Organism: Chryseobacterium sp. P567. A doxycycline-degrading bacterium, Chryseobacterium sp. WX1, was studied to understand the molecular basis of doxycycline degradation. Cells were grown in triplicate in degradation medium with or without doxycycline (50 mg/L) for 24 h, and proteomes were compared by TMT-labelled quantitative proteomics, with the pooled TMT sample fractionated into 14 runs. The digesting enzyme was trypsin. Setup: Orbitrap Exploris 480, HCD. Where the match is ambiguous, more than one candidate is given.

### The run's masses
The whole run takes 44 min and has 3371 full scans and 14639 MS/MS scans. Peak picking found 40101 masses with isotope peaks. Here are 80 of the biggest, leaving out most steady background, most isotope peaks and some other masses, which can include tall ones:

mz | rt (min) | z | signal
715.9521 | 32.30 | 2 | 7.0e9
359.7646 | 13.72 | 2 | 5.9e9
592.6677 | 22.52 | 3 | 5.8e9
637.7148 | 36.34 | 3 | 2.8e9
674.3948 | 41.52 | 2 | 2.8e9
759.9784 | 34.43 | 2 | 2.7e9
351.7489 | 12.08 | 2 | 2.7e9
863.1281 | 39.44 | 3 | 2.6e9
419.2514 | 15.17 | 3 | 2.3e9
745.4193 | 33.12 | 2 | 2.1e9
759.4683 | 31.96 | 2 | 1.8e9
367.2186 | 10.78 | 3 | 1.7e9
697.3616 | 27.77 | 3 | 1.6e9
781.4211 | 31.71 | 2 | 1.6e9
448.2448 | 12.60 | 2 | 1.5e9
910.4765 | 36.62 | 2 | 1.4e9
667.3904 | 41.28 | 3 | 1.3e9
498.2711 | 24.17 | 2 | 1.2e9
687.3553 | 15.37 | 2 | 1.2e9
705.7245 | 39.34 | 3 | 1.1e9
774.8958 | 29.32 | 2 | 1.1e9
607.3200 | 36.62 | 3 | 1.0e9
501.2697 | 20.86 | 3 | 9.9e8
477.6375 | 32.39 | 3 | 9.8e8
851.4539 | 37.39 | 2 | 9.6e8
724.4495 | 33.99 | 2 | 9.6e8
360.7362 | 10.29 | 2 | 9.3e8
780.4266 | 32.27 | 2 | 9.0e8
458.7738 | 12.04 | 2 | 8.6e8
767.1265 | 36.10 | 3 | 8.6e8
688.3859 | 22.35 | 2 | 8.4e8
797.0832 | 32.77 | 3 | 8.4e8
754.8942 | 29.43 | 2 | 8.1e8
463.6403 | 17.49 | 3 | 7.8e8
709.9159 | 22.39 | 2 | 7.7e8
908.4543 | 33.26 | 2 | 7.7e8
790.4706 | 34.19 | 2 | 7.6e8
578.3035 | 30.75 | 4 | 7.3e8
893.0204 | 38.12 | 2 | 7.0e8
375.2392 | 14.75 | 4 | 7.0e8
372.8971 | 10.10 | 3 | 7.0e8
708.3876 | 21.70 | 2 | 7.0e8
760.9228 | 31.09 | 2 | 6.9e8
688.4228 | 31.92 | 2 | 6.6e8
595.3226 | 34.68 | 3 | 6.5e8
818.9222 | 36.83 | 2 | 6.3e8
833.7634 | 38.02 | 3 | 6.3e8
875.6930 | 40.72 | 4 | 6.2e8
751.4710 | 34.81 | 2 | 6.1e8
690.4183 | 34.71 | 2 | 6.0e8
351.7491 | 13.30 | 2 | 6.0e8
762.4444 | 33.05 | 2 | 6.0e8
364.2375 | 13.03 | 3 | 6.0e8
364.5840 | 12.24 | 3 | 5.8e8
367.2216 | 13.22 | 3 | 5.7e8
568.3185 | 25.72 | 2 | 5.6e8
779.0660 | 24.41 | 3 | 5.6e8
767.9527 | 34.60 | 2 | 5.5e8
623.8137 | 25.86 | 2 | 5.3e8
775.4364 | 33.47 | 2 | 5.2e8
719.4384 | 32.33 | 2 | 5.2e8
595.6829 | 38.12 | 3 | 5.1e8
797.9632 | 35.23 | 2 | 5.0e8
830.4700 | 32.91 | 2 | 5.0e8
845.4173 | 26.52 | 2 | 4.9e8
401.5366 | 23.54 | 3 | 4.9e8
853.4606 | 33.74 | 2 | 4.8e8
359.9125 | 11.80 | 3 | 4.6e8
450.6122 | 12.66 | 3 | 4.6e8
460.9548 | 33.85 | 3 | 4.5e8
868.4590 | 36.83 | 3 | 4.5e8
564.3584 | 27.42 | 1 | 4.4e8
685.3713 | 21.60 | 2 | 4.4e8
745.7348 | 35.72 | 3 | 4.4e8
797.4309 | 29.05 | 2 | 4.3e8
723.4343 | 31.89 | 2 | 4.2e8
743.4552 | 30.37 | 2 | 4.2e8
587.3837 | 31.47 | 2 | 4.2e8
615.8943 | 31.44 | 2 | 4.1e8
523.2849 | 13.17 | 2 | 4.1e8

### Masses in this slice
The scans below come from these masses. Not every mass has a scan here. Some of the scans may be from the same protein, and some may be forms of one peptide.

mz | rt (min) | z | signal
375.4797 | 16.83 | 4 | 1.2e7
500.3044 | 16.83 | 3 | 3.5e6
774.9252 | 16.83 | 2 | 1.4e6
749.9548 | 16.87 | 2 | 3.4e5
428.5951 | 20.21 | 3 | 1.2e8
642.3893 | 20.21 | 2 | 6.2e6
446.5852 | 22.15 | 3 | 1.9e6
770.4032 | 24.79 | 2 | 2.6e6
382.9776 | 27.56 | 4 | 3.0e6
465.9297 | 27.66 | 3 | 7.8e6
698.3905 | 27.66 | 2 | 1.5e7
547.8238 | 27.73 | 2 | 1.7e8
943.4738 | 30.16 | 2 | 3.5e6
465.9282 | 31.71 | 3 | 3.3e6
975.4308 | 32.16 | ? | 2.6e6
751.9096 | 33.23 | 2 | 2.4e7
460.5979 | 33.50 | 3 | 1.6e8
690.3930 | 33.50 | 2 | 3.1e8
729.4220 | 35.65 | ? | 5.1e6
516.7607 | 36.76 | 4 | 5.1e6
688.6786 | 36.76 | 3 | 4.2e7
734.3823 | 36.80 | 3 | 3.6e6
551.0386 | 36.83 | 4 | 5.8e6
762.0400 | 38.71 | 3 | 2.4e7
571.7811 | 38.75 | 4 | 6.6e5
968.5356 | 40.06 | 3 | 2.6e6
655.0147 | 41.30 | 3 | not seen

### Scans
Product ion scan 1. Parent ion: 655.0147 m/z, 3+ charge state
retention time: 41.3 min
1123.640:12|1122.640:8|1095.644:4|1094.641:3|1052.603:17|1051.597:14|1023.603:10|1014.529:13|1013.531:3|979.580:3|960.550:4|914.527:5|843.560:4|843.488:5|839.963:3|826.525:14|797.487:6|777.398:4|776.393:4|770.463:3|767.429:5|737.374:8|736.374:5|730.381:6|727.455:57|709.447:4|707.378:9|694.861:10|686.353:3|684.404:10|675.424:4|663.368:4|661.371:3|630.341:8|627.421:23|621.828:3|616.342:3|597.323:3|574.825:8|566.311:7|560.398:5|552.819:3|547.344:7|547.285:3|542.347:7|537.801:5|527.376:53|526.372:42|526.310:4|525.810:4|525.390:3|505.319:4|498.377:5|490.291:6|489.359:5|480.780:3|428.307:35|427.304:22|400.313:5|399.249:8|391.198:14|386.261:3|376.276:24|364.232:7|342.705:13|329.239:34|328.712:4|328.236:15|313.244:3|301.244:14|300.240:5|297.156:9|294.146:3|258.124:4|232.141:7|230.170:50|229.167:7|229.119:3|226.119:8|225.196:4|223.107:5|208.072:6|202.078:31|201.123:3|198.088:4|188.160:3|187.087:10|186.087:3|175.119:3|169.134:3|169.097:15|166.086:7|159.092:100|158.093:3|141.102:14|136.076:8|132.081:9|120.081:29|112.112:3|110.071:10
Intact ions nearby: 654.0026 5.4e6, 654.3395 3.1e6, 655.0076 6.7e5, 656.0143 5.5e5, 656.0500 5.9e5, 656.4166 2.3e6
Assigned peaks: 166.086 (y1) | 223.107 (y2) | 294.146 (y3) | 391.198 (y4) | 547.344 (b3) | 684.404 (b4) | 342.705 (b4(2+)) | 797.487 (b5) | 399.249 (b5(2+)) | 960.550 (b6) | 480.780 (b6(2+)) | 537.801 (b7(2+)) | 566.311 (b8(2+)) | 630.341 (b9(2+)) | 694.861 (b10(2+)) | 730.381 (b11(2+)) | 686.353 (y7-18) | 621.828 (b9-17(2+)) | 110.071 (immonium H) | 120.081 (immonium F) | 136.076 (immonium Y) | 230.170 (cleaved tag)
Sequence: (+229.16)-GFLHLYNGQEAIPAGF
P(correct): 99%
From: Pyruvate dehydrogenase E1 component subunit alpha (pdhA, A0A411DTJ5, Chryseobacterium indologenes)

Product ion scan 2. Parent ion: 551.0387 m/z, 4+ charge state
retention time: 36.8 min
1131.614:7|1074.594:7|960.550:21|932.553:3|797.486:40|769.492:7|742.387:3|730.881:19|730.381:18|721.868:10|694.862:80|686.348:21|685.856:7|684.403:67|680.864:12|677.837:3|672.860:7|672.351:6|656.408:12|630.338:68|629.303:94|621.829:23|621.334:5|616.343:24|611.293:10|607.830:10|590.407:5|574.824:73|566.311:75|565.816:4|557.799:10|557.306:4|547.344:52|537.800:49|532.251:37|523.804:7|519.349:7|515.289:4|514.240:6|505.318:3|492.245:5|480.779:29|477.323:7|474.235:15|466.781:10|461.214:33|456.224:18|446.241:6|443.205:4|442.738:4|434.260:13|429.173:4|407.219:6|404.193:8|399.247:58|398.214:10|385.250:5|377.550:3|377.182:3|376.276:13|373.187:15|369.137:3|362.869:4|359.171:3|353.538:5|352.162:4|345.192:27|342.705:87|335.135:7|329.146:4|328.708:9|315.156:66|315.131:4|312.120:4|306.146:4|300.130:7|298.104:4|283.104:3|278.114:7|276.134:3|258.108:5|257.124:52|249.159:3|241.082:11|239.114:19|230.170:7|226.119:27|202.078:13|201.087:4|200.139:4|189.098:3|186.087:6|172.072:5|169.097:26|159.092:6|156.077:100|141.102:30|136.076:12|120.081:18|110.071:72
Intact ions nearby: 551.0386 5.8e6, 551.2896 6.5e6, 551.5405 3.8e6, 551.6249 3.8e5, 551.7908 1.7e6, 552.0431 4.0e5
Against scan 1, the neutral mass is about 238.10 Da heavier. The peaks in common include that scan's b5(2+), b6, b6(2+), b7(2+), b8(2+), b9(2+), b10(2+) and b11(2+). Moved by the same mass: scan 1's y1 to 404.193 (y3 here), y2 to 461.214 (y4 here), y3 to 532.251 (y5 here), y4 to 629.303 (y6 here).
Assigned peaks: 156.077 (y1) | 257.124 (y2) | 404.193 (y3) | 461.214 (y4) | 532.251 (y5) | 629.303 (y6) | 315.156 (y6(2+)) | 742.387 (y7) | 407.219 (y8(2+)) | 434.260 (b2) | 547.344 (b3) | 684.403 (b4) | 342.705 (b4(2+)) | 797.486 (b5) | 399.247 (b5(2+)) | 960.550 (b6) | 480.779 (b6(2+)) | 1074.594 (b7) | 537.800 (b7(2+)) | 1131.614 (b8) | 566.311 (b8(2+)) | 630.338 (b9(2+)) | 694.862 (b10(2+)) | 730.381 (b11(2+)) | 239.114 (y2-18) | 443.205 (y4-18) | 514.240 (y5-18) | 611.293 (y6-18) | 398.214 (y8-18(2+)) | 557.306 (b8-18(2+)) | 557.799 (b8-17(2+)) | 621.334 (b9-18(2+)) | 621.829 (b9-17(2+)) | 685.856 (b10-18(2+)) | 686.348 (b10-17(2+)) | 721.868 (b11-17(2+)) | 519.349 (a3) | 656.408 (a4) | 769.492 (a5) | 932.553 (a6) | 141.102 (internal PA-28) | 169.097 (internal PA) | 172.072 (internal NG) | 186.087 (internal GQ) | 201.087 (internal EA) | 226.119 (internal PAG) | 258.108 (internal QE) | 276.134 (internal AGF) | 278.114 (internal YN) | 300.130 (internal NGQ) | 306.146 (internal GFT) | 315.131 (internal GQE) | 329.146 (internal QEA) | 335.135 (internal YNG) | 373.187 (internal PAGF) | 377.182 (internal AGFT) | 429.173 (internal NGQE) | 474.235 (internal PAGFT) | 110.071 (immonium H) | 120.081 (immonium F) | 136.076 (immonium Y) | 230.170 (cleaved tag) | 730.881 (b11(2+) iso1)
Sequence: (+229.16)-GFLHLYNGQEAIPAGFTH
P(correct): 99%
From: Pyruvate dehydrogenase E1 component subunit alpha (pdhA, A0A411DTJ5, Chryseobacterium indologenes)

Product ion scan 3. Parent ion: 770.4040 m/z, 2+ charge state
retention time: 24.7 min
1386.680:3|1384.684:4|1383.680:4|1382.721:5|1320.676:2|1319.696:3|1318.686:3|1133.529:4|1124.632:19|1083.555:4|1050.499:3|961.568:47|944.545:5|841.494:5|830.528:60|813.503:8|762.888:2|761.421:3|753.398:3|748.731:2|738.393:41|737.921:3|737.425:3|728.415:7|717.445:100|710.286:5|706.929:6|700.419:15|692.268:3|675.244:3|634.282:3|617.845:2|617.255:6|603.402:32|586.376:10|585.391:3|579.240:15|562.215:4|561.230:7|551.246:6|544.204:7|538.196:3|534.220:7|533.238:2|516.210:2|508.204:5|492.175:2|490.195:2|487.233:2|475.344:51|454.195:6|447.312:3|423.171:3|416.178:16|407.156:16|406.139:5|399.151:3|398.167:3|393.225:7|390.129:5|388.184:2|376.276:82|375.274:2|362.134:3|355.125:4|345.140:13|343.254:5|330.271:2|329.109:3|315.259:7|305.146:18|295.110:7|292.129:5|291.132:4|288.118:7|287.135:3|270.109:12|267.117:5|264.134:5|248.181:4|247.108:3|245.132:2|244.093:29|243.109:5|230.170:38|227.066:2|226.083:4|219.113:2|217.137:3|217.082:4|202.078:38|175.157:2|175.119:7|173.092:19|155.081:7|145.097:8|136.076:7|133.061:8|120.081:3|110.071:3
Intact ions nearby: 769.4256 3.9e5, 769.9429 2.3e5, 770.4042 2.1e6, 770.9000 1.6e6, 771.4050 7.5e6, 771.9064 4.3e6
Assigned peaks: 376.276 (y1) | 475.344 (y2) | 603.402 (y3) | 717.445 (y4) | 830.528 (y5) | 961.568 (y6) | 1124.632 (y7) | 173.092 (b2) | 288.118 (b3) | 416.178 (b4) | 579.240 (b5) | 710.286 (b6) | 585.391 (y3-18) | 586.376 (y3-17) | 700.419 (y4-17) | 813.503 (y5-17) | 944.545 (y6-17) | 155.081 (b2-18) | 270.109 (b3-18) | 398.167 (b4-18) | 399.151 (b4-17) | 561.230 (b5-18) | 562.215 (b5-17) | 692.268 (b6-18) | 145.097 (a2) | 388.184 (a4) | 551.246 (a5) | 217.082 (internal TD) | 217.137 (internal MI-28) | 243.109 (internal NQ) | 244.093 (internal DQ) | 245.132 (internal MI) | 264.134 (internal QY-28) | 267.117 (internal YM-28) | 292.129 (internal QY) | 295.110 (internal YM) | 345.140 (internal TDQ) | 407.156 (internal DQY) | 423.171 (internal QYM) | 487.233 (internal MINQ) | 508.204 (internal TDQY) | 538.196 (internal DQYM) | 136.076 (immonium Y) | 230.170 (cleaved tag)
Sequence: ATDQYMINQVK(+229.16)
P(correct): 99%
From: M13 family peptidase (EU348_16575, A0A411DQS2, Chryseobacterium indologenes)

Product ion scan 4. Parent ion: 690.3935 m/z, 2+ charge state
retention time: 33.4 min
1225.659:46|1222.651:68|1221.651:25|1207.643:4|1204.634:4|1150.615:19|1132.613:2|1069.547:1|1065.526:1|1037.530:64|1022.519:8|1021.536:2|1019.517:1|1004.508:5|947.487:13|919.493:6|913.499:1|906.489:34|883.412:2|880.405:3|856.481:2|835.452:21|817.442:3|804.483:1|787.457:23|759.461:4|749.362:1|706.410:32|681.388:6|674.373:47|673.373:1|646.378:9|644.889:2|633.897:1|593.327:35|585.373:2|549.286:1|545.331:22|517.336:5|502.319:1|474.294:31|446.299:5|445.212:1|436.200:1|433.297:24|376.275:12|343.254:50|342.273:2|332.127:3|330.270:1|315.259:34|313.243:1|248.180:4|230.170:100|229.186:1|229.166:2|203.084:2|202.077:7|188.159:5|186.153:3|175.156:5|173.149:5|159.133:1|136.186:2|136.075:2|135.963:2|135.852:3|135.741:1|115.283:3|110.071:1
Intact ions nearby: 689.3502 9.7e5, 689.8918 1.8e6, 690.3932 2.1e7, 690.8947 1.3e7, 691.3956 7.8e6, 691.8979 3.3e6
Assigned peaks: 376.275 (y1) | 433.297 (y2) | 593.327 (y3) | 706.410 (y4) | 835.452 (y5) | 906.489 (y6) | 1037.530 (y7) | 343.254 (b1) | 474.294 (b2) | 545.331 (b3) | 674.373 (b4) | 787.457 (b5) | 947.487 (b6) | 1004.508 (b7) | 817.442 (y5-18) | 1019.517 (y7-18) | 315.259 (a1) | 446.299 (a2) | 517.336 (a3) | 646.378 (a4) | 759.461 (a5) | 919.493 (a6) | 681.388 (parent-18(2+)) | 203.084 (internal MA) | 332.127 (internal MAE) | 445.212 (internal MAEL) | 230.170 (cleaved tag)
Sequence: (+229.16)-IMAELC(+57.02)GK(+229.16)
P(correct): 99%
From: Pyruvate dehydrogenase E1 component subunit alpha (pdhA, A0A411DTJ5, Chryseobacterium indologenes)

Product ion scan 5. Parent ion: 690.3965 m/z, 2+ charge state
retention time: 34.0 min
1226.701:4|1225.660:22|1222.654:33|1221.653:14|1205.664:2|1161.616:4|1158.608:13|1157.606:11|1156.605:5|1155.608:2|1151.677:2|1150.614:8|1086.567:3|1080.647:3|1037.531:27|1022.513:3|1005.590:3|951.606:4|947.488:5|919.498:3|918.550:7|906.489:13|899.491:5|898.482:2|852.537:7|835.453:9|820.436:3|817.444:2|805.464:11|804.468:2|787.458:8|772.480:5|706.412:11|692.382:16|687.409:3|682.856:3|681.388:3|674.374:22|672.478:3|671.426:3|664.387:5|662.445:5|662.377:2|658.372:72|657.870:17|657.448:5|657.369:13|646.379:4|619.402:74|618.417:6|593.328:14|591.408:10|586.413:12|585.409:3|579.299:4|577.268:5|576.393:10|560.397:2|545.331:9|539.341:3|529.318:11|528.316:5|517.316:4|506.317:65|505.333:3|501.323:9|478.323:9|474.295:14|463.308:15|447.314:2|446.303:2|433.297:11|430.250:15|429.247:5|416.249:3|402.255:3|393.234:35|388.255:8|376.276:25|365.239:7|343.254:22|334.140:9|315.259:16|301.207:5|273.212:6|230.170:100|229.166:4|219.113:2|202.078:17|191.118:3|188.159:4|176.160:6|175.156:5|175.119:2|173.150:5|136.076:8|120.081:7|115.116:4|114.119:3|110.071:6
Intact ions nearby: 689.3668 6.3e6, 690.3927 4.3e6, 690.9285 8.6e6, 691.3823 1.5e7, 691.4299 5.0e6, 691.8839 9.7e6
Same precursor as scan 4. Shared peaks include that scan's b6, y1, y2, y3, y4, y5, y6 and y7.
Assigned peaks: 376.276 (y1) | 433.297 (y2) | 593.328 (y3) | 706.412 (y4) | 835.453 (y5) | 906.489 (y6) | 1037.531 (y7) | 343.254 (b1) | 474.295 (b2) | 545.331 (b3) | 674.374 (b4) | 787.458 (b5) | 947.488 (b6) | 817.444 (y5-18) | 315.259 (a1) | 446.303 (a2) | 646.379 (a4) | 919.498 (a6) | 681.388 (parent-18(2+)) | 230.170 (cleaved tag)
Sequence: (+229.16)-IMAELC(+57.02)GK(+229.16)
P(correct): 99%
From: Pyruvate dehydrogenase E1 component subunit alpha (pdhA, A0A411DTJ5, Chryseobacterium indologenes)

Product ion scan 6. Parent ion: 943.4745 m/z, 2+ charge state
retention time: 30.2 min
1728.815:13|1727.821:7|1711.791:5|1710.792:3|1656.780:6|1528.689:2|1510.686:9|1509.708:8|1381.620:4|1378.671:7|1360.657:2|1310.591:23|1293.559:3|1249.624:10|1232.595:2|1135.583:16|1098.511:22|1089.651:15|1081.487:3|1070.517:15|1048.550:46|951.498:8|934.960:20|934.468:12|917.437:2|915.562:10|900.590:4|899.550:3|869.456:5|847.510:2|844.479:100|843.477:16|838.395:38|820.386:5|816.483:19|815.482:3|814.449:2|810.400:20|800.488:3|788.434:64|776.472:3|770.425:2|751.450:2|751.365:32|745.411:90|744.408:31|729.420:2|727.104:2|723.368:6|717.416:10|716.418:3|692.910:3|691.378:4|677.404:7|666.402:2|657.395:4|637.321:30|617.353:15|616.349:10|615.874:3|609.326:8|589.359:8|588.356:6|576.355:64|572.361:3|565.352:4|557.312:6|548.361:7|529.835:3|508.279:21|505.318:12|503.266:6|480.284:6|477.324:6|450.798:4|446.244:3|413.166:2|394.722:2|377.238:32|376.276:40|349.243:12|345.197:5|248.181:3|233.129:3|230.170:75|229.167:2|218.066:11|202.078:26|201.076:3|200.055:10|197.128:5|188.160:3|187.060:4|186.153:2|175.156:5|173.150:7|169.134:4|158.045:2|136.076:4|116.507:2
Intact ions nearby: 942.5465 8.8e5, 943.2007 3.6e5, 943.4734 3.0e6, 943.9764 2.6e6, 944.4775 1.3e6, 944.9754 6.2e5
Assigned peaks: 376.276 (y1) | 505.318 (y2) | 576.355 (y3) | 691.378 (y4) | 788.434 (y5) | 951.498 (y6) | 1048.550 (y7) | 1135.583 (y8) | 1249.624 (y9) | 1378.671 (y10) | 1509.708 (y11) | 377.238 (b1) | 508.279 (b2) | 637.321 (b3) | 751.365 (b4) | 838.395 (b5) | 1098.511 (b7) | 1310.591 (b9) | 1381.620 (b10) | 770.425 (y5-18) | 1232.595 (y9-17) | 1360.657 (y10-18) | 820.386 (b5-18) | 917.437 (b6-18) | 1081.487 (b7-17) | 1293.559 (b9-17) | 349.243 (a1) | 480.284 (a2) | 609.326 (a3) | 723.368 (a4) | 810.400 (a5) | 1070.517 (a7) | 934.468 (parent-18(2+)) | 934.960 (parent-17(2+)) | 413.166 (internal PDAE) | 136.076 (immonium Y) | 230.170 (cleaved tag)
Sequence: (+229.16)-FMENSPYPDAEK(+229.16)
P(correct): 99%
From: Pyruvate dehydrogenase E1 component subunit alpha (pdhA, A0A411DTJ5, Chryseobacterium indologenes)

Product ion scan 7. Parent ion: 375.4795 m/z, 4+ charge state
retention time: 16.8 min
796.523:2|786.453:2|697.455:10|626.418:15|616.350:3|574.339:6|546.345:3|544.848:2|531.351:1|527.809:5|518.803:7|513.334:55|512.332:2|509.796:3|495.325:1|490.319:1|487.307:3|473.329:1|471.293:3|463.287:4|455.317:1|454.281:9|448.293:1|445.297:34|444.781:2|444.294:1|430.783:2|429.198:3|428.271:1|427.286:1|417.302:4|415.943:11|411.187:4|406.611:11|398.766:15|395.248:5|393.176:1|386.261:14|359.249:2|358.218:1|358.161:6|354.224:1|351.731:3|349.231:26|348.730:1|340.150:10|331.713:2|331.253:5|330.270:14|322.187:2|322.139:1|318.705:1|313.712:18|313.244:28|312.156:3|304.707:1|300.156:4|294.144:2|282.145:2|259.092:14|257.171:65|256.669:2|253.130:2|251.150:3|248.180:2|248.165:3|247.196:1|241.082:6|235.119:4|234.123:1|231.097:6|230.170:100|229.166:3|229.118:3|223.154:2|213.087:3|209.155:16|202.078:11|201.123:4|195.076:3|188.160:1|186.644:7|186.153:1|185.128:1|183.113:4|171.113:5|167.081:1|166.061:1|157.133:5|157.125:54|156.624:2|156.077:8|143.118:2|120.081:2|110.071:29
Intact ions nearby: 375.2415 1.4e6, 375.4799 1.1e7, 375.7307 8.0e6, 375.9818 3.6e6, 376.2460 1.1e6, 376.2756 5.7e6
Assigned peaks: 513.334 (y2) | 257.171 (y2(2+)) | 626.418 (y3) | 313.712 (y3(2+)) | 697.455 (y4) | 349.231 (y4(2+)) | 796.523 (y5) | 398.766 (y5(2+)) | 463.287 (y6(2+)) | 527.809 (y7(2+)) | 471.293 (y8(3+)) | 445.297 (b2) | 223.154 (b2(2+)) | 574.339 (b3) | 359.249 (y1-17) | 495.325 (y2-18) | 454.281 (y6-18(2+)) | 518.803 (y7-18(2+)) | 427.286 (b2-18) | 428.271 (b2-17) | 417.302 (a2) | 546.345 (a3) | 143.118 (internal VA-28) | 157.133 (internal AL-28) | 171.113 (internal VA) | 185.128 (internal AL) | 201.123 (internal EV-28) | 229.118 (internal EV) | 231.097 (internal EE-28) | 241.082 (internal EE-18) | 251.150 (internal LH) | 259.092 (internal EE) | 282.145 (internal EVA-18) | 300.156 (internal EVA) | 322.187 (internal ALH) | 340.150 (internal EEV-18) | 358.161 (internal EEV) | 429.198 (internal EEVA) | 487.307 (internal K(+229.16)E) | 616.350 (internal K(+229.16)EE) | 110.071 (immonium H) | 230.170 (cleaved tag)
Sequence: SK(+229.16)EEVALHK(+229.16)
P(correct): 99%
From: Pyruvate dehydrogenase E1 component subunit alpha (pdhA, A0A411DTJ5, Chryseobacterium indologenes)

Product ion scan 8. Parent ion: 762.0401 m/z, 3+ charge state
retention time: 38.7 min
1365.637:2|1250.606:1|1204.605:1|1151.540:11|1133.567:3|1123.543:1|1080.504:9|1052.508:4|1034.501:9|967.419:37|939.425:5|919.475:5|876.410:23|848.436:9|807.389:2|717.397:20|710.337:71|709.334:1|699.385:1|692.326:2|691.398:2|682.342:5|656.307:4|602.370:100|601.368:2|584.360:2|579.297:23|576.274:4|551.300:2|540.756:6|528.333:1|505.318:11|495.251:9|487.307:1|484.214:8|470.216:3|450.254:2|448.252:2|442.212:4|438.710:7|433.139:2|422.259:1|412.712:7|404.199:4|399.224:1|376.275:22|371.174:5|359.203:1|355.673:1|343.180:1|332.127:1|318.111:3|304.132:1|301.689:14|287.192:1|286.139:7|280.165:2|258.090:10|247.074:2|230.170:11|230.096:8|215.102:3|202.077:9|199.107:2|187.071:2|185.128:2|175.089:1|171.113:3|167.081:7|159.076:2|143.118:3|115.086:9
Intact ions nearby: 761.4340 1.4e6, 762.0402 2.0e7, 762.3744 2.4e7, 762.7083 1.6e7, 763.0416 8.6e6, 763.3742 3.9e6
Assigned peaks: 376.275 (y1) | 505.318 (y2) | 602.370 (y3) | 301.689 (y3(2+)) | 717.397 (y4) | 359.203 (y4(2+)) | 848.436 (y5) | 919.475 (y6) | 1034.501 (y7) | 1133.567 (y8) | 1204.605 (y9) | 287.192 (b1) | 450.254 (b2) | 579.297 (b3) | 710.337 (b4) | 807.389 (b5) | 967.419 (b6) | 1080.504 (b7) | 1151.540 (b8) | 1250.606 (b9) | 1365.637 (b10) | 487.307 (y2-18) | 584.360 (y3-18) | 699.385 (y4-18) | 692.326 (b4-18) | 422.259 (a2) | 551.300 (a3) | 682.342 (a4) | 939.425 (a6) | 1052.508 (a7) | 1123.543 (a8) | 143.118 (internal AV-28) | 159.076 (internal DA-28) | 171.113 (internal AV) | 185.128 (internal LA) | 187.071 (internal DA) | 215.102 (internal VD) | 230.096 (internal PC(+57.02)-28) | 247.074 (internal MD) | 258.090 (internal PC(+57.02)) | 286.139 (internal AVD) | 318.111 (internal DAM) | 371.174 (internal PC(+57.02)L) | 399.224 (internal LAVD) | 433.139 (internal DAMD) | 442.212 (internal PC(+57.02)LA) | 656.307 (internal PC(+57.02)LAVD) | 230.170 (cleaved tag)
Sequence: (+229.16)-GYEMPC(+57.02)LAVDAMDPEK(+229.16)
P(correct): 99%
From: Pyruvate dehydrogenase E1 component subunit alpha (pdhA, A0A411DTJ5, Chryseobacterium indologenes)

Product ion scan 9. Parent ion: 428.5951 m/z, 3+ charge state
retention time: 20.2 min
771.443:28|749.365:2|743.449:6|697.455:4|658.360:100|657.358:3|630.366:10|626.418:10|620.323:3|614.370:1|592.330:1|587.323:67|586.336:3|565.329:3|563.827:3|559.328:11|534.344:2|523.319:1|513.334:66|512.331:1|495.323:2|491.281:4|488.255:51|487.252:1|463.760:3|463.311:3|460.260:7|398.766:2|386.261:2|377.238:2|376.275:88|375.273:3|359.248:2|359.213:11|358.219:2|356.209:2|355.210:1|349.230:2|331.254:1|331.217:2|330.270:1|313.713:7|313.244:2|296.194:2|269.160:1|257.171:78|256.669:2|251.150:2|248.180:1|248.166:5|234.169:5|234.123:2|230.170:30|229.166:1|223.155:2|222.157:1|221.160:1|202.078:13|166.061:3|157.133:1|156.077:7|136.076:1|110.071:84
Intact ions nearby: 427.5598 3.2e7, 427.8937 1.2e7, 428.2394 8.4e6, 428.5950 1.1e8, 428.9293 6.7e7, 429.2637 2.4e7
Relative to scan 7, this peptide measures about 215.13 Da lighter. The peaks in common include scan 7's y2, y2(2+), y3, y3(2+), y4, y4(2+) and y5(2+). Moved by the same mass: scan 7's b3 to 359.213 (b1 here).
Assigned peaks: 376.275 (y1) | 513.334 (y2) | 257.171 (y2(2+)) | 626.418 (y3) | 313.713 (y3(2+)) | 697.455 (y4) | 349.230 (y4(2+)) | 398.766 (y5(2+)) | 359.213 (b1) | 488.255 (b2) | 587.323 (b3) | 658.360 (b4) | 771.443 (b5) | 359.248 (y1-17) | 495.323 (y2-18) | 331.217 (a1) | 460.260 (a2) | 559.328 (a3) | 630.366 (a4) | 743.449 (a5) | 223.155 (internal LH-28) | 251.150 (internal LH) | 110.071 (immonium H) | 230.170 (cleaved tag)
Sequence: (+229.16)-EEVALHK(+229.16)
P(correct): 99%
From: Pyruvate dehydrogenase E1 component subunit alpha (pdhA, A0A411DTJ5, Chryseobacterium indologenes)

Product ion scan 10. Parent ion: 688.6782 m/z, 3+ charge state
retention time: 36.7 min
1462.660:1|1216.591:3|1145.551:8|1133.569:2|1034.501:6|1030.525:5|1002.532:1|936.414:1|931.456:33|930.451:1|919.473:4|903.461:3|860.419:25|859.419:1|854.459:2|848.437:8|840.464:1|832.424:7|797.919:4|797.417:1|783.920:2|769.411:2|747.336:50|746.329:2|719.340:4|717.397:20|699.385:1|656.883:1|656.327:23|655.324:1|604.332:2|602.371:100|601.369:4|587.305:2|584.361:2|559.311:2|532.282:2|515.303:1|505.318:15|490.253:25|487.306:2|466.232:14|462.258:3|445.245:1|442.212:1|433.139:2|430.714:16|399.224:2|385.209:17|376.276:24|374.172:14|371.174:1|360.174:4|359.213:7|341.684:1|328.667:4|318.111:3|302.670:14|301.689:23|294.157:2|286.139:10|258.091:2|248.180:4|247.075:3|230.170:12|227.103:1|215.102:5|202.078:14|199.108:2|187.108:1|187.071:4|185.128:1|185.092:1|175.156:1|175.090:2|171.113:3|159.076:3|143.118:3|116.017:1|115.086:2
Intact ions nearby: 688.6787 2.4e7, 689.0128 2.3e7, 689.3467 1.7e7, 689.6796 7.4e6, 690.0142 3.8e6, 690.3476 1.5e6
Relative to scan 8, the neutral mass is about 220.09 Da lighter. Recurring here: scan 8's y2, y3, y3(2+), y4, y5, y6, y7 and y8. Moved by the same mass: scan 8's b3 to 359.213 (b1 here), b4 to 490.253 (b2 here), b5 to 587.305 (b3 here), b6 to 747.336 (b4 here), b7 to 860.419 (b5 here).
Assigned peaks: 376.276 (y1) | 505.318 (y2) | 602.371 (y3) | 301.689 (y3(2+)) | 717.397 (y4) | 848.437 (y5) | 919.473 (y6) | 1034.501 (y7) | 1133.569 (y8) | 359.213 (b1) | 490.253 (b2) | 587.305 (b3) | 747.336 (b4) | 860.419 (b5) | 931.456 (b6) | 1030.525 (b7) | 1145.551 (b8) | 1216.591 (b9) | 1462.660 (b11) | 487.306 (y2-18) | 584.361 (y3-18) | 699.385 (y4-18) | 462.258 (a2) | 559.311 (a3) | 719.340 (a4) | 832.424 (a5) | 903.461 (a6) | 1002.532 (a7) | 143.118 (internal AV-28) | 159.076 (internal DA-28) | 171.113 (internal AV) | 185.128 (internal LA) | 187.071 (internal DA) | 187.108 (internal VD-28) | 199.108 (internal PE-28) | 215.102 (internal VD) | 227.103 (internal PE) | 247.075 (internal MD) | 258.091 (internal PC(+57.02)) | 286.139 (internal AVD) | 318.111 (internal DAM) | 371.174 (internal PC(+57.02)L) | 399.224 (internal LAVD) | 433.139 (internal DAMD) | 442.212 (internal PC(+57.02)LA) | 230.170 (cleaved tag)
Sequence: (+229.16)-EMPC(+57.02)LAVDAMDPEK(+229.16)
P(correct): 99%
From: Pyruvate dehydrogenase E1 component subunit alpha (pdhA, A0A411DTJ5, Chryseobacterium indologenes)

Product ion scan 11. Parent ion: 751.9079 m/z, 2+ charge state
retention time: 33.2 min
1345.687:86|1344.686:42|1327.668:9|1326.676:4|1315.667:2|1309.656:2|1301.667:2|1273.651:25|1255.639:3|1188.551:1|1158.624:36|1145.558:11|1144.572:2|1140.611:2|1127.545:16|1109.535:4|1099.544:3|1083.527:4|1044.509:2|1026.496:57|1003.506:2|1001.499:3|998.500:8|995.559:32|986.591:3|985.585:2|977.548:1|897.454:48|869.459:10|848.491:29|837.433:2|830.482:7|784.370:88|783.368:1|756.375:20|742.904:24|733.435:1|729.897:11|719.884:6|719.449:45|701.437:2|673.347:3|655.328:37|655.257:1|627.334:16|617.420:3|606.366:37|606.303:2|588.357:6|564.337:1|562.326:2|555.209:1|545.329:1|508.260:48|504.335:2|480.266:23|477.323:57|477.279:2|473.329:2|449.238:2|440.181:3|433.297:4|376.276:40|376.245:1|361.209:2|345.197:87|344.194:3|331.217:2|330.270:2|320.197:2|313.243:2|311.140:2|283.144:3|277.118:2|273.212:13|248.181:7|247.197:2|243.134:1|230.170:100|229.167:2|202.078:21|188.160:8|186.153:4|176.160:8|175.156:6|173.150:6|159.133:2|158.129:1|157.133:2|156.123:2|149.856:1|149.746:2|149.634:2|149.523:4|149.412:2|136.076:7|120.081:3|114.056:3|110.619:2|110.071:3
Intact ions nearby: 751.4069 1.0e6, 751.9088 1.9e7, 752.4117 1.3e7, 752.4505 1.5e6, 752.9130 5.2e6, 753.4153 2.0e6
Assigned peaks: 376.276 (y1) | 477.323 (y2) | 606.366 (y3) | 719.449 (y4) | 848.491 (y5) | 995.559 (y6) | 1158.624 (y7) | 345.197 (b1) | 508.260 (b2) | 655.328 (b3) | 784.370 (b4) | 897.454 (b5) | 1026.496 (b6) | 1127.545 (b7) | 588.357 (y3-18) | 701.437 (y4-18) | 830.482 (y5-18) | 977.548 (y6-18) | 1140.611 (y7-18) | 1109.535 (b7-18) | 480.266 (a2) | 627.334 (a3) | 756.375 (a4) | 869.459 (a5) | 998.500 (a6) | 1099.544 (a7) | 742.904 (parent-18(2+)) | 243.134 (internal EL) | 277.118 (internal FE) | 283.144 (internal YF-28) | 311.140 (internal YF) | 440.181 (internal YFE) | 120.081 (immonium F) | 136.076 (immonium Y) | 230.170 (cleaved tag)
Sequence: (+229.16)-DYFELETK(+229.16)
P(correct): 99%
From: AIM24 family protein (EU348_10145, A0A411DMK6, Chryseobacterium indologenes)

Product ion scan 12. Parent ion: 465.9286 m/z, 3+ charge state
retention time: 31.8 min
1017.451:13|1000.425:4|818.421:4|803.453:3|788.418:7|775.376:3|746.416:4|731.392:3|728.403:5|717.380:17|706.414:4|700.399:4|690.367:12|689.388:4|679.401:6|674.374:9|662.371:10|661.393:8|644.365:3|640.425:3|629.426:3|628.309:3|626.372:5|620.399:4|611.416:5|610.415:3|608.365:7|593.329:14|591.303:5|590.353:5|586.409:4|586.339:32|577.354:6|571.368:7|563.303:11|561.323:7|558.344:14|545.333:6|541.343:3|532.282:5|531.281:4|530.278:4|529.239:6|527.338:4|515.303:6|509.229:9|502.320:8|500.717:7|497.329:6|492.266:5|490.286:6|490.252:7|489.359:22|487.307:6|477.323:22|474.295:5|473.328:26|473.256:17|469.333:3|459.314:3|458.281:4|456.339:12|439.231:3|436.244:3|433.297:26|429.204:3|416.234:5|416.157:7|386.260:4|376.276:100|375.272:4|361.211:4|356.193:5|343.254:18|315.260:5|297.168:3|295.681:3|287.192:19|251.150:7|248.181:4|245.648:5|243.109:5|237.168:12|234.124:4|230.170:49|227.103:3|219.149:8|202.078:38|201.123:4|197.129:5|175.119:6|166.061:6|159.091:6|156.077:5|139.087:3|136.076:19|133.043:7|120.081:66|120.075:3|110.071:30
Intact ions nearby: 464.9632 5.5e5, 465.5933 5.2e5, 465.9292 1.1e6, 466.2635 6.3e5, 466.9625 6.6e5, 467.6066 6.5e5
Compared with scan 5, the neutral mass is about 15.99 Da heavier. Recurring here: scan 5's b1, y1, y2, y3 and y4. Shifted by that mass: that scan's b2 to 490.286, b3 to 561.323, b4 to 690.367, b5 to 803.453.
Assigned peaks: 376.276 (y1) | 433.297 (y2) | 593.329 (y3) | 297.168 (y3(2+)) | 706.414 (y4) | 343.254 (b1) | 490.286 (b2) | 561.323 (b3) | 690.367 (b4) | 803.453 (b5) | 689.388 (y4-17) | 818.421 (y5-17) | 497.329 (b3-64) | 626.372 (b4-64) | 315.260 (a1) | 662.371 (a4) | 133.043 (immonium C(cam)) | 230.170 (cleaved tag)
Sequence: (+229.16)-IM(+15.99)AELC(+57.02)GK(+229.16)
P(correct): 99%
From: Pyruvate dehydrogenase E1 component subunit alpha (pdhA, A0A411DTJ5, Chryseobacterium indologenes)

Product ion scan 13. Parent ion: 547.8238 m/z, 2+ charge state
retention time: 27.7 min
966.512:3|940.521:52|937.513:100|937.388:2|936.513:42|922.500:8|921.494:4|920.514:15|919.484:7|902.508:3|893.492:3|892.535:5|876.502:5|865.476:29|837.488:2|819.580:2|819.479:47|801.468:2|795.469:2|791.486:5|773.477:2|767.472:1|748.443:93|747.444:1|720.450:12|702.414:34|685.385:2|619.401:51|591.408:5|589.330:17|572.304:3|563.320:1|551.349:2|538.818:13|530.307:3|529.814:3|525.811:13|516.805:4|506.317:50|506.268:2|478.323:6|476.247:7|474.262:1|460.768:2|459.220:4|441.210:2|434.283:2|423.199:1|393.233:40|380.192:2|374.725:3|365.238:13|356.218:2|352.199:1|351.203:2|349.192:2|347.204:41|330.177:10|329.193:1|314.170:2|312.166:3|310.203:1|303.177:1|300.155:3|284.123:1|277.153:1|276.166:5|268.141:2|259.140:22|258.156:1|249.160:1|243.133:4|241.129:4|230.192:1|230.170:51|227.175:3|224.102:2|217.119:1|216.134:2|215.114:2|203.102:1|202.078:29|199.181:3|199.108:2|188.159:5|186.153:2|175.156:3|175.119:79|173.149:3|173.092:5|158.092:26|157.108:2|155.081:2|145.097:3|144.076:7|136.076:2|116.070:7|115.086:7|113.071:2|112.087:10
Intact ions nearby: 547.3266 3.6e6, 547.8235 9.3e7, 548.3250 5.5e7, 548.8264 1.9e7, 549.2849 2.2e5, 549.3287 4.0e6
Assigned peaks: 175.119 (y1) | 276.166 (y2) | 347.204 (y3) | 476.247 (y4) | 589.330 (y5) | 702.414 (y6) | 393.233 (b1) | 506.317 (b2) | 619.401 (b3) | 748.443 (b4) | 819.479 (b5) | 157.108 (y1-18) | 158.092 (y1-17) | 258.156 (y2-18) | 259.140 (y2-17) | 329.193 (y3-18) | 330.177 (y3-17) | 459.220 (y4-17) | 572.304 (y5-17) | 685.385 (y6-17) | 801.468 (b5-18) | 365.238 (a1) | 478.323 (a2) | 591.408 (a3) | 720.450 (a4) | 791.486 (a5) | 538.818 (parent-18(2+)) | 145.097 (internal AT-28) | 155.081 (internal AT-18) | 173.092 (internal AT) | 199.181 (internal LL-28) | 227.175 (internal LL) | 243.133 (internal LE) | 314.170 (internal LEA) | 356.218 (internal LLE) | 112.087 (immonium R-17) | 136.076 (immonium Y) | 230.170 (cleaved tag)
Sequence: (+229.16)-YLLEATR
P(correct): 99%
From: M13 family peptidase (EU348_16575, A0A411DQS2, Chryseobacterium indologenes)

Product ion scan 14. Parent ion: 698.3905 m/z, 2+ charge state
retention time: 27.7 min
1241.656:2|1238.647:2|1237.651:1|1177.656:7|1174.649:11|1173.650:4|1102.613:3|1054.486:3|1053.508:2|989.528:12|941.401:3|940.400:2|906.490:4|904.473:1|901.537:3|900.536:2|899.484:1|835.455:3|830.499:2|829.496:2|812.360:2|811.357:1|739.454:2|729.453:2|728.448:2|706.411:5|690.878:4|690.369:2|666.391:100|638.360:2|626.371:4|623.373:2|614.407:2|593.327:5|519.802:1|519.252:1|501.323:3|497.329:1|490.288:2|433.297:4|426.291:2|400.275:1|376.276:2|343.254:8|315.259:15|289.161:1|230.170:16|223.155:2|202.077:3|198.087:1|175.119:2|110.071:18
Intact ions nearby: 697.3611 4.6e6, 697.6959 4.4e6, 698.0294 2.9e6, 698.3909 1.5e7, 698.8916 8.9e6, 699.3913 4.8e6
Same neutral mass as scan 12, in a different charge state, but 4 min earlier. Recurring here: scan 12's b1, b2, b4, y1, y2, y3 and y4.
Assigned peaks: 376.276 (y1) | 433.297 (y2) | 593.327 (y3) | 706.411 (y4) | 835.455 (y5) | 906.490 (y6) | 343.254 (b1) | 490.288 (b2) | 690.369 (b4) | 989.528 (y7-64) | 426.291 (b2-64) | 497.329 (b3-64) | 626.371 (b4-64) | 739.454 (b5-64) | 899.484 (b6-64) | 315.259 (a1) | 666.391 (parent-64(2+)) | 230.170 (cleaved tag)
Sequence: (+229.16)-IM(+15.99)AELC(+57.02)GK(+229.16)
P(correct): 99%
From: Pyruvate dehydrogenase E1 component subunit alpha (pdhA, A0A411DTJ5, Chryseobacterium indologenes)
Probable co-eluting peptide: (+229.16)-GITINTAHIEYETENR, 3+, precursor 697.36. Ions: 175.119 (y1) | 289.161 (y2) | 400.275 (b2) | 501.323 (b3) | 519.252 (y4) | 614.407 (b4) | 728.448 (b5) | 811.357 (y6) | 829.496 (b6) | 900.536 (b7) | 940.400 (y7)

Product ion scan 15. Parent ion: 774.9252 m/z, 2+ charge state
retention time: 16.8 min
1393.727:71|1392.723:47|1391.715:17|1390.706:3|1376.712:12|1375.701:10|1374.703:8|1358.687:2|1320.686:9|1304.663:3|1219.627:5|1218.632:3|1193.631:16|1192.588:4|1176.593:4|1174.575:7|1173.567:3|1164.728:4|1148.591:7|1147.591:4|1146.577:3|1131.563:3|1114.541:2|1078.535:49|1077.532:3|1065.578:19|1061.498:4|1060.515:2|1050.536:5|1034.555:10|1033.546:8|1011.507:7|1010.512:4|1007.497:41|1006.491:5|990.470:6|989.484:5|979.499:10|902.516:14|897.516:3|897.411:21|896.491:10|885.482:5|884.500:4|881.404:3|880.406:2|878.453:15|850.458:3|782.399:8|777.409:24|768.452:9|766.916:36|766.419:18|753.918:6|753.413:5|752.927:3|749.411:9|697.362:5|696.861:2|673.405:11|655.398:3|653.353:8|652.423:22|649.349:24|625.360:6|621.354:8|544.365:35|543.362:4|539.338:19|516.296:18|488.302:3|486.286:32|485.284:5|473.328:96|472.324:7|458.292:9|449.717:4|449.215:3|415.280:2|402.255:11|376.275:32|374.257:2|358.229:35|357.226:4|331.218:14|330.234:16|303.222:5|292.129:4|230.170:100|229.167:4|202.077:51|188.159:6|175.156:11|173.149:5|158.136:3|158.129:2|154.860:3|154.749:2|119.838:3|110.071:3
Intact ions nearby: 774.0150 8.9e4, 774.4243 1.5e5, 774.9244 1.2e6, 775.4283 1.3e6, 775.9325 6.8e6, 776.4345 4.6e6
Assigned peaks: 376.275 (y1) | 539.338 (y2) | 652.423 (y3) | 896.491 (y5) | 1033.546 (y6) | 1147.591 (y7) | 1218.632 (y8) | 331.218 (b1) | 402.255 (b2) | 516.296 (b3) | 653.353 (b4) | 782.399 (b5) | 449.215 (b6(2+)) | 1010.512 (b7) | 1173.567 (b8) | 880.406 (b6-17) | 303.222 (a1) | 374.257 (a2) | 488.302 (a3) | 625.360 (a4) | 110.071 (immonium H) | 230.170 (cleaved tag) | 449.717 (b6(2+) iso1) | 1034.555 (y6 iso1)
Sequence: (+229.16)-TANHEDIYK(+229.16)
P(correct): 99%
From: Pyruvate dehydrogenase E1 component subunit alpha (pdhA, A0A411DTJ5, Chryseobacterium indologenes)

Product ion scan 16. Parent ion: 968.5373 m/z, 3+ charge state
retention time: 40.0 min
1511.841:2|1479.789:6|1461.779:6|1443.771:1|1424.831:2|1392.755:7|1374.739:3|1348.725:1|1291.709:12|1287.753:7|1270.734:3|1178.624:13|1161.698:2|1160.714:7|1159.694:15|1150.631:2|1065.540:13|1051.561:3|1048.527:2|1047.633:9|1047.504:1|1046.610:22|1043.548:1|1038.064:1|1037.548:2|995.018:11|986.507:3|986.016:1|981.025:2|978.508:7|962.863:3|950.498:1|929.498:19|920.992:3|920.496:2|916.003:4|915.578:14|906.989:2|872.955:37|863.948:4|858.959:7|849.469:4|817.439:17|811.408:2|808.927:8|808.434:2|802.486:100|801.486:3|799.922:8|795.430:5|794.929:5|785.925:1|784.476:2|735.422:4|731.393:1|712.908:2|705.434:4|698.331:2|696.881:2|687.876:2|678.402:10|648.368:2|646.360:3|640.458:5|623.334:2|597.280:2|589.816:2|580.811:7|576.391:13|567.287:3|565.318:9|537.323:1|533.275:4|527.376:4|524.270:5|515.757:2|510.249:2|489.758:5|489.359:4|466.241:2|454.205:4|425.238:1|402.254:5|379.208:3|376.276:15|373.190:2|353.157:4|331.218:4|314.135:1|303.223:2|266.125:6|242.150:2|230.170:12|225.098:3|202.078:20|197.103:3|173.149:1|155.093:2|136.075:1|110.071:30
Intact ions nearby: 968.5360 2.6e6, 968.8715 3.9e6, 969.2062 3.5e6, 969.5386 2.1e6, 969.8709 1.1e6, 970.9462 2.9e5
Assigned peaks: 376.276 (y1) | 489.359 (y2) | 576.391 (y3) | 705.434 (y4) | 802.486 (y5) | 915.578 (y6) | 1046.610 (y7) | 1159.694 (y8) | 1287.753 (y9) | 712.908 (y10(2+)) | 1511.841 (y11) | 331.218 (b1) | 402.254 (b2) | 565.318 (b3) | 678.402 (b4) | 735.422 (b5) | 849.469 (b6) | 978.508 (b7) | 1065.540 (b8) | 1178.624 (b9) | 1291.709 (b10) | 1392.755 (b11) | 1479.789 (b12) | 808.927 (b13(2+)) | 872.955 (b14(2+)) | 929.498 (b15(2+)) | 995.018 (b16(2+)) | 1051.561 (b17(2+)) | 784.476 (y5-18) | 1270.734 (y9-17) | 1374.739 (b11-18) | 1461.779 (b12-18) | 799.922 (b13-18(2+)) | 863.948 (b14-18(2+)) | 920.496 (b15-18(2+)) | 920.992 (b15-17(2+)) | 986.016 (b16-18(2+)) | 986.507 (b16-17(2+)) | 303.223 (a1) | 537.323 (a3) | 1037.548 (a8) | 1150.631 (a9) | 962.863 (parent-17(3+)) | 197.103 (internal SH-28) | 225.098 (internal SH) | 242.150 (internal QI) | 266.125 (internal HQ) | 314.135 (internal PES) | 353.157 (internal SHQ) | 373.190 (internal QIM) | 379.208 (internal HQI) | 454.205 (internal TSHQ) | 466.241 (internal SHQI) | 510.249 (internal HQIM) | 110.071 (immonium H) | 136.075 (immonium Y) | 230.170 (cleaved tag)
Sequence: (+229.16)-TAYLGNESLLTSHQIMIPESLK(+229.16)
P(correct): 99%
From: Cadmium-translocating P-type ATPase (cadA, A0A411DTI4, Chryseobacterium indologenes)

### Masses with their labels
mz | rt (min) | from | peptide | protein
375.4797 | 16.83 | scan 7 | SK(+229.16)EEVALHK(+229.16) | pdhA
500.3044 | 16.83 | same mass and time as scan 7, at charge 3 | SK(+229.16)EEVALHK(+229.16) | pdhA
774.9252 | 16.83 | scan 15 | (+229.16)-TANHEDIYK(+229.16) | pdhA
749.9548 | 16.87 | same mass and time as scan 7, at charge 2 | SK(+229.16)EEVALHK(+229.16) | pdhA
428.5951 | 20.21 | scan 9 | (+229.16)-EEVALHK(+229.16) | pdhA
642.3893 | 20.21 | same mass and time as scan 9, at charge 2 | (+229.16)-EEVALHK(+229.16) | pdhA
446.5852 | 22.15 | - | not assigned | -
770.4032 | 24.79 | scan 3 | ATDQYMINQVK(+229.16) | M13 family peptidase (A0A411DQS2)
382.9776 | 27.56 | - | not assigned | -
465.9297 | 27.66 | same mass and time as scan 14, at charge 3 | (+229.16)-IM(+15.99)AELC(+57.02)GK(+229.16) | pdhA
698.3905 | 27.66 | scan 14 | (+229.16)-IM(+15.99)AELC(+57.02)GK(+229.16) | pdhA
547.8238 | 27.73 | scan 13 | (+229.16)-YLLEATR | M13 family peptidase (A0A411DQS2)
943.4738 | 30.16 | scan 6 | (+229.16)-FMENSPYPDAEK(+229.16) | pdhA
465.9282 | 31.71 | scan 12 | (+229.16)-IM(+15.99)AELC(+57.02)GK(+229.16) | pdhA
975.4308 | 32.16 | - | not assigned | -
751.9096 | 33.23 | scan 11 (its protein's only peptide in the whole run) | (+229.16)-DYFELETK(+229.16) | AIM24 family protein (A0A411DMK6) (rests on one peptide)
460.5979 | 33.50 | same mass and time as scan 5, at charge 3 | (+229.16)-IMAELC(+57.02)GK(+229.16) | pdhA
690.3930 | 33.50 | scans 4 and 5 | (+229.16)-IMAELC(+57.02)GK(+229.16) | pdhA
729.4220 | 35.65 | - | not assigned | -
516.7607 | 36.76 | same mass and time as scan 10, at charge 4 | (+229.16)-EMPC(+57.02)LAVDAMDPEK(+229.16) | pdhA
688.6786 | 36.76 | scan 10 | (+229.16)-EMPC(+57.02)LAVDAMDPEK(+229.16) | pdhA
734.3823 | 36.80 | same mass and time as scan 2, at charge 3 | (+229.16)-GFLHLYNGQEAIPAGFTH | pdhA
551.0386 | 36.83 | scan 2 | (+229.16)-GFLHLYNGQEAIPAGFTH | pdhA
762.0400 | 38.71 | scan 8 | (+229.16)-GYEMPC(+57.02)LAVDAMDPEK(+229.16) | pdhA
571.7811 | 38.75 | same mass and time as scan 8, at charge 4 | (+229.16)-GYEMPC(+57.02)LAVDAMDPEK(+229.16) | pdhA
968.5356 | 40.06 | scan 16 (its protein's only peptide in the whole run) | (+229.16)-TAYLGNESLLTSHQIMIPESLK(+229.16) | cadA (rests on one peptide)
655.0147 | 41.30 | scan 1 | (+229.16)-GFLHLYNGQEAIPAGF | pdhA

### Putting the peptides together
- Scans 1, 2, 4, 5, 6, 7, 8, 9, 10, 12, 14 and 15: 9 peptides of Pyruvate dehydrogenase E1 component subunit alpha (pdhA, A0A411DTJ5, Chryseobacterium indologenes). These scans cover residues 37-54, 83-90, 187-195, 199-214, 255-263 and 303-314 of its 333 residues.
- Scans 3 and 13: 2 peptides of M13 family peptidase (EU348_16575, A0A411DQS2, Chryseobacterium indologenes). These scans cover residues 162-168 and 644-654 of its 698 residues.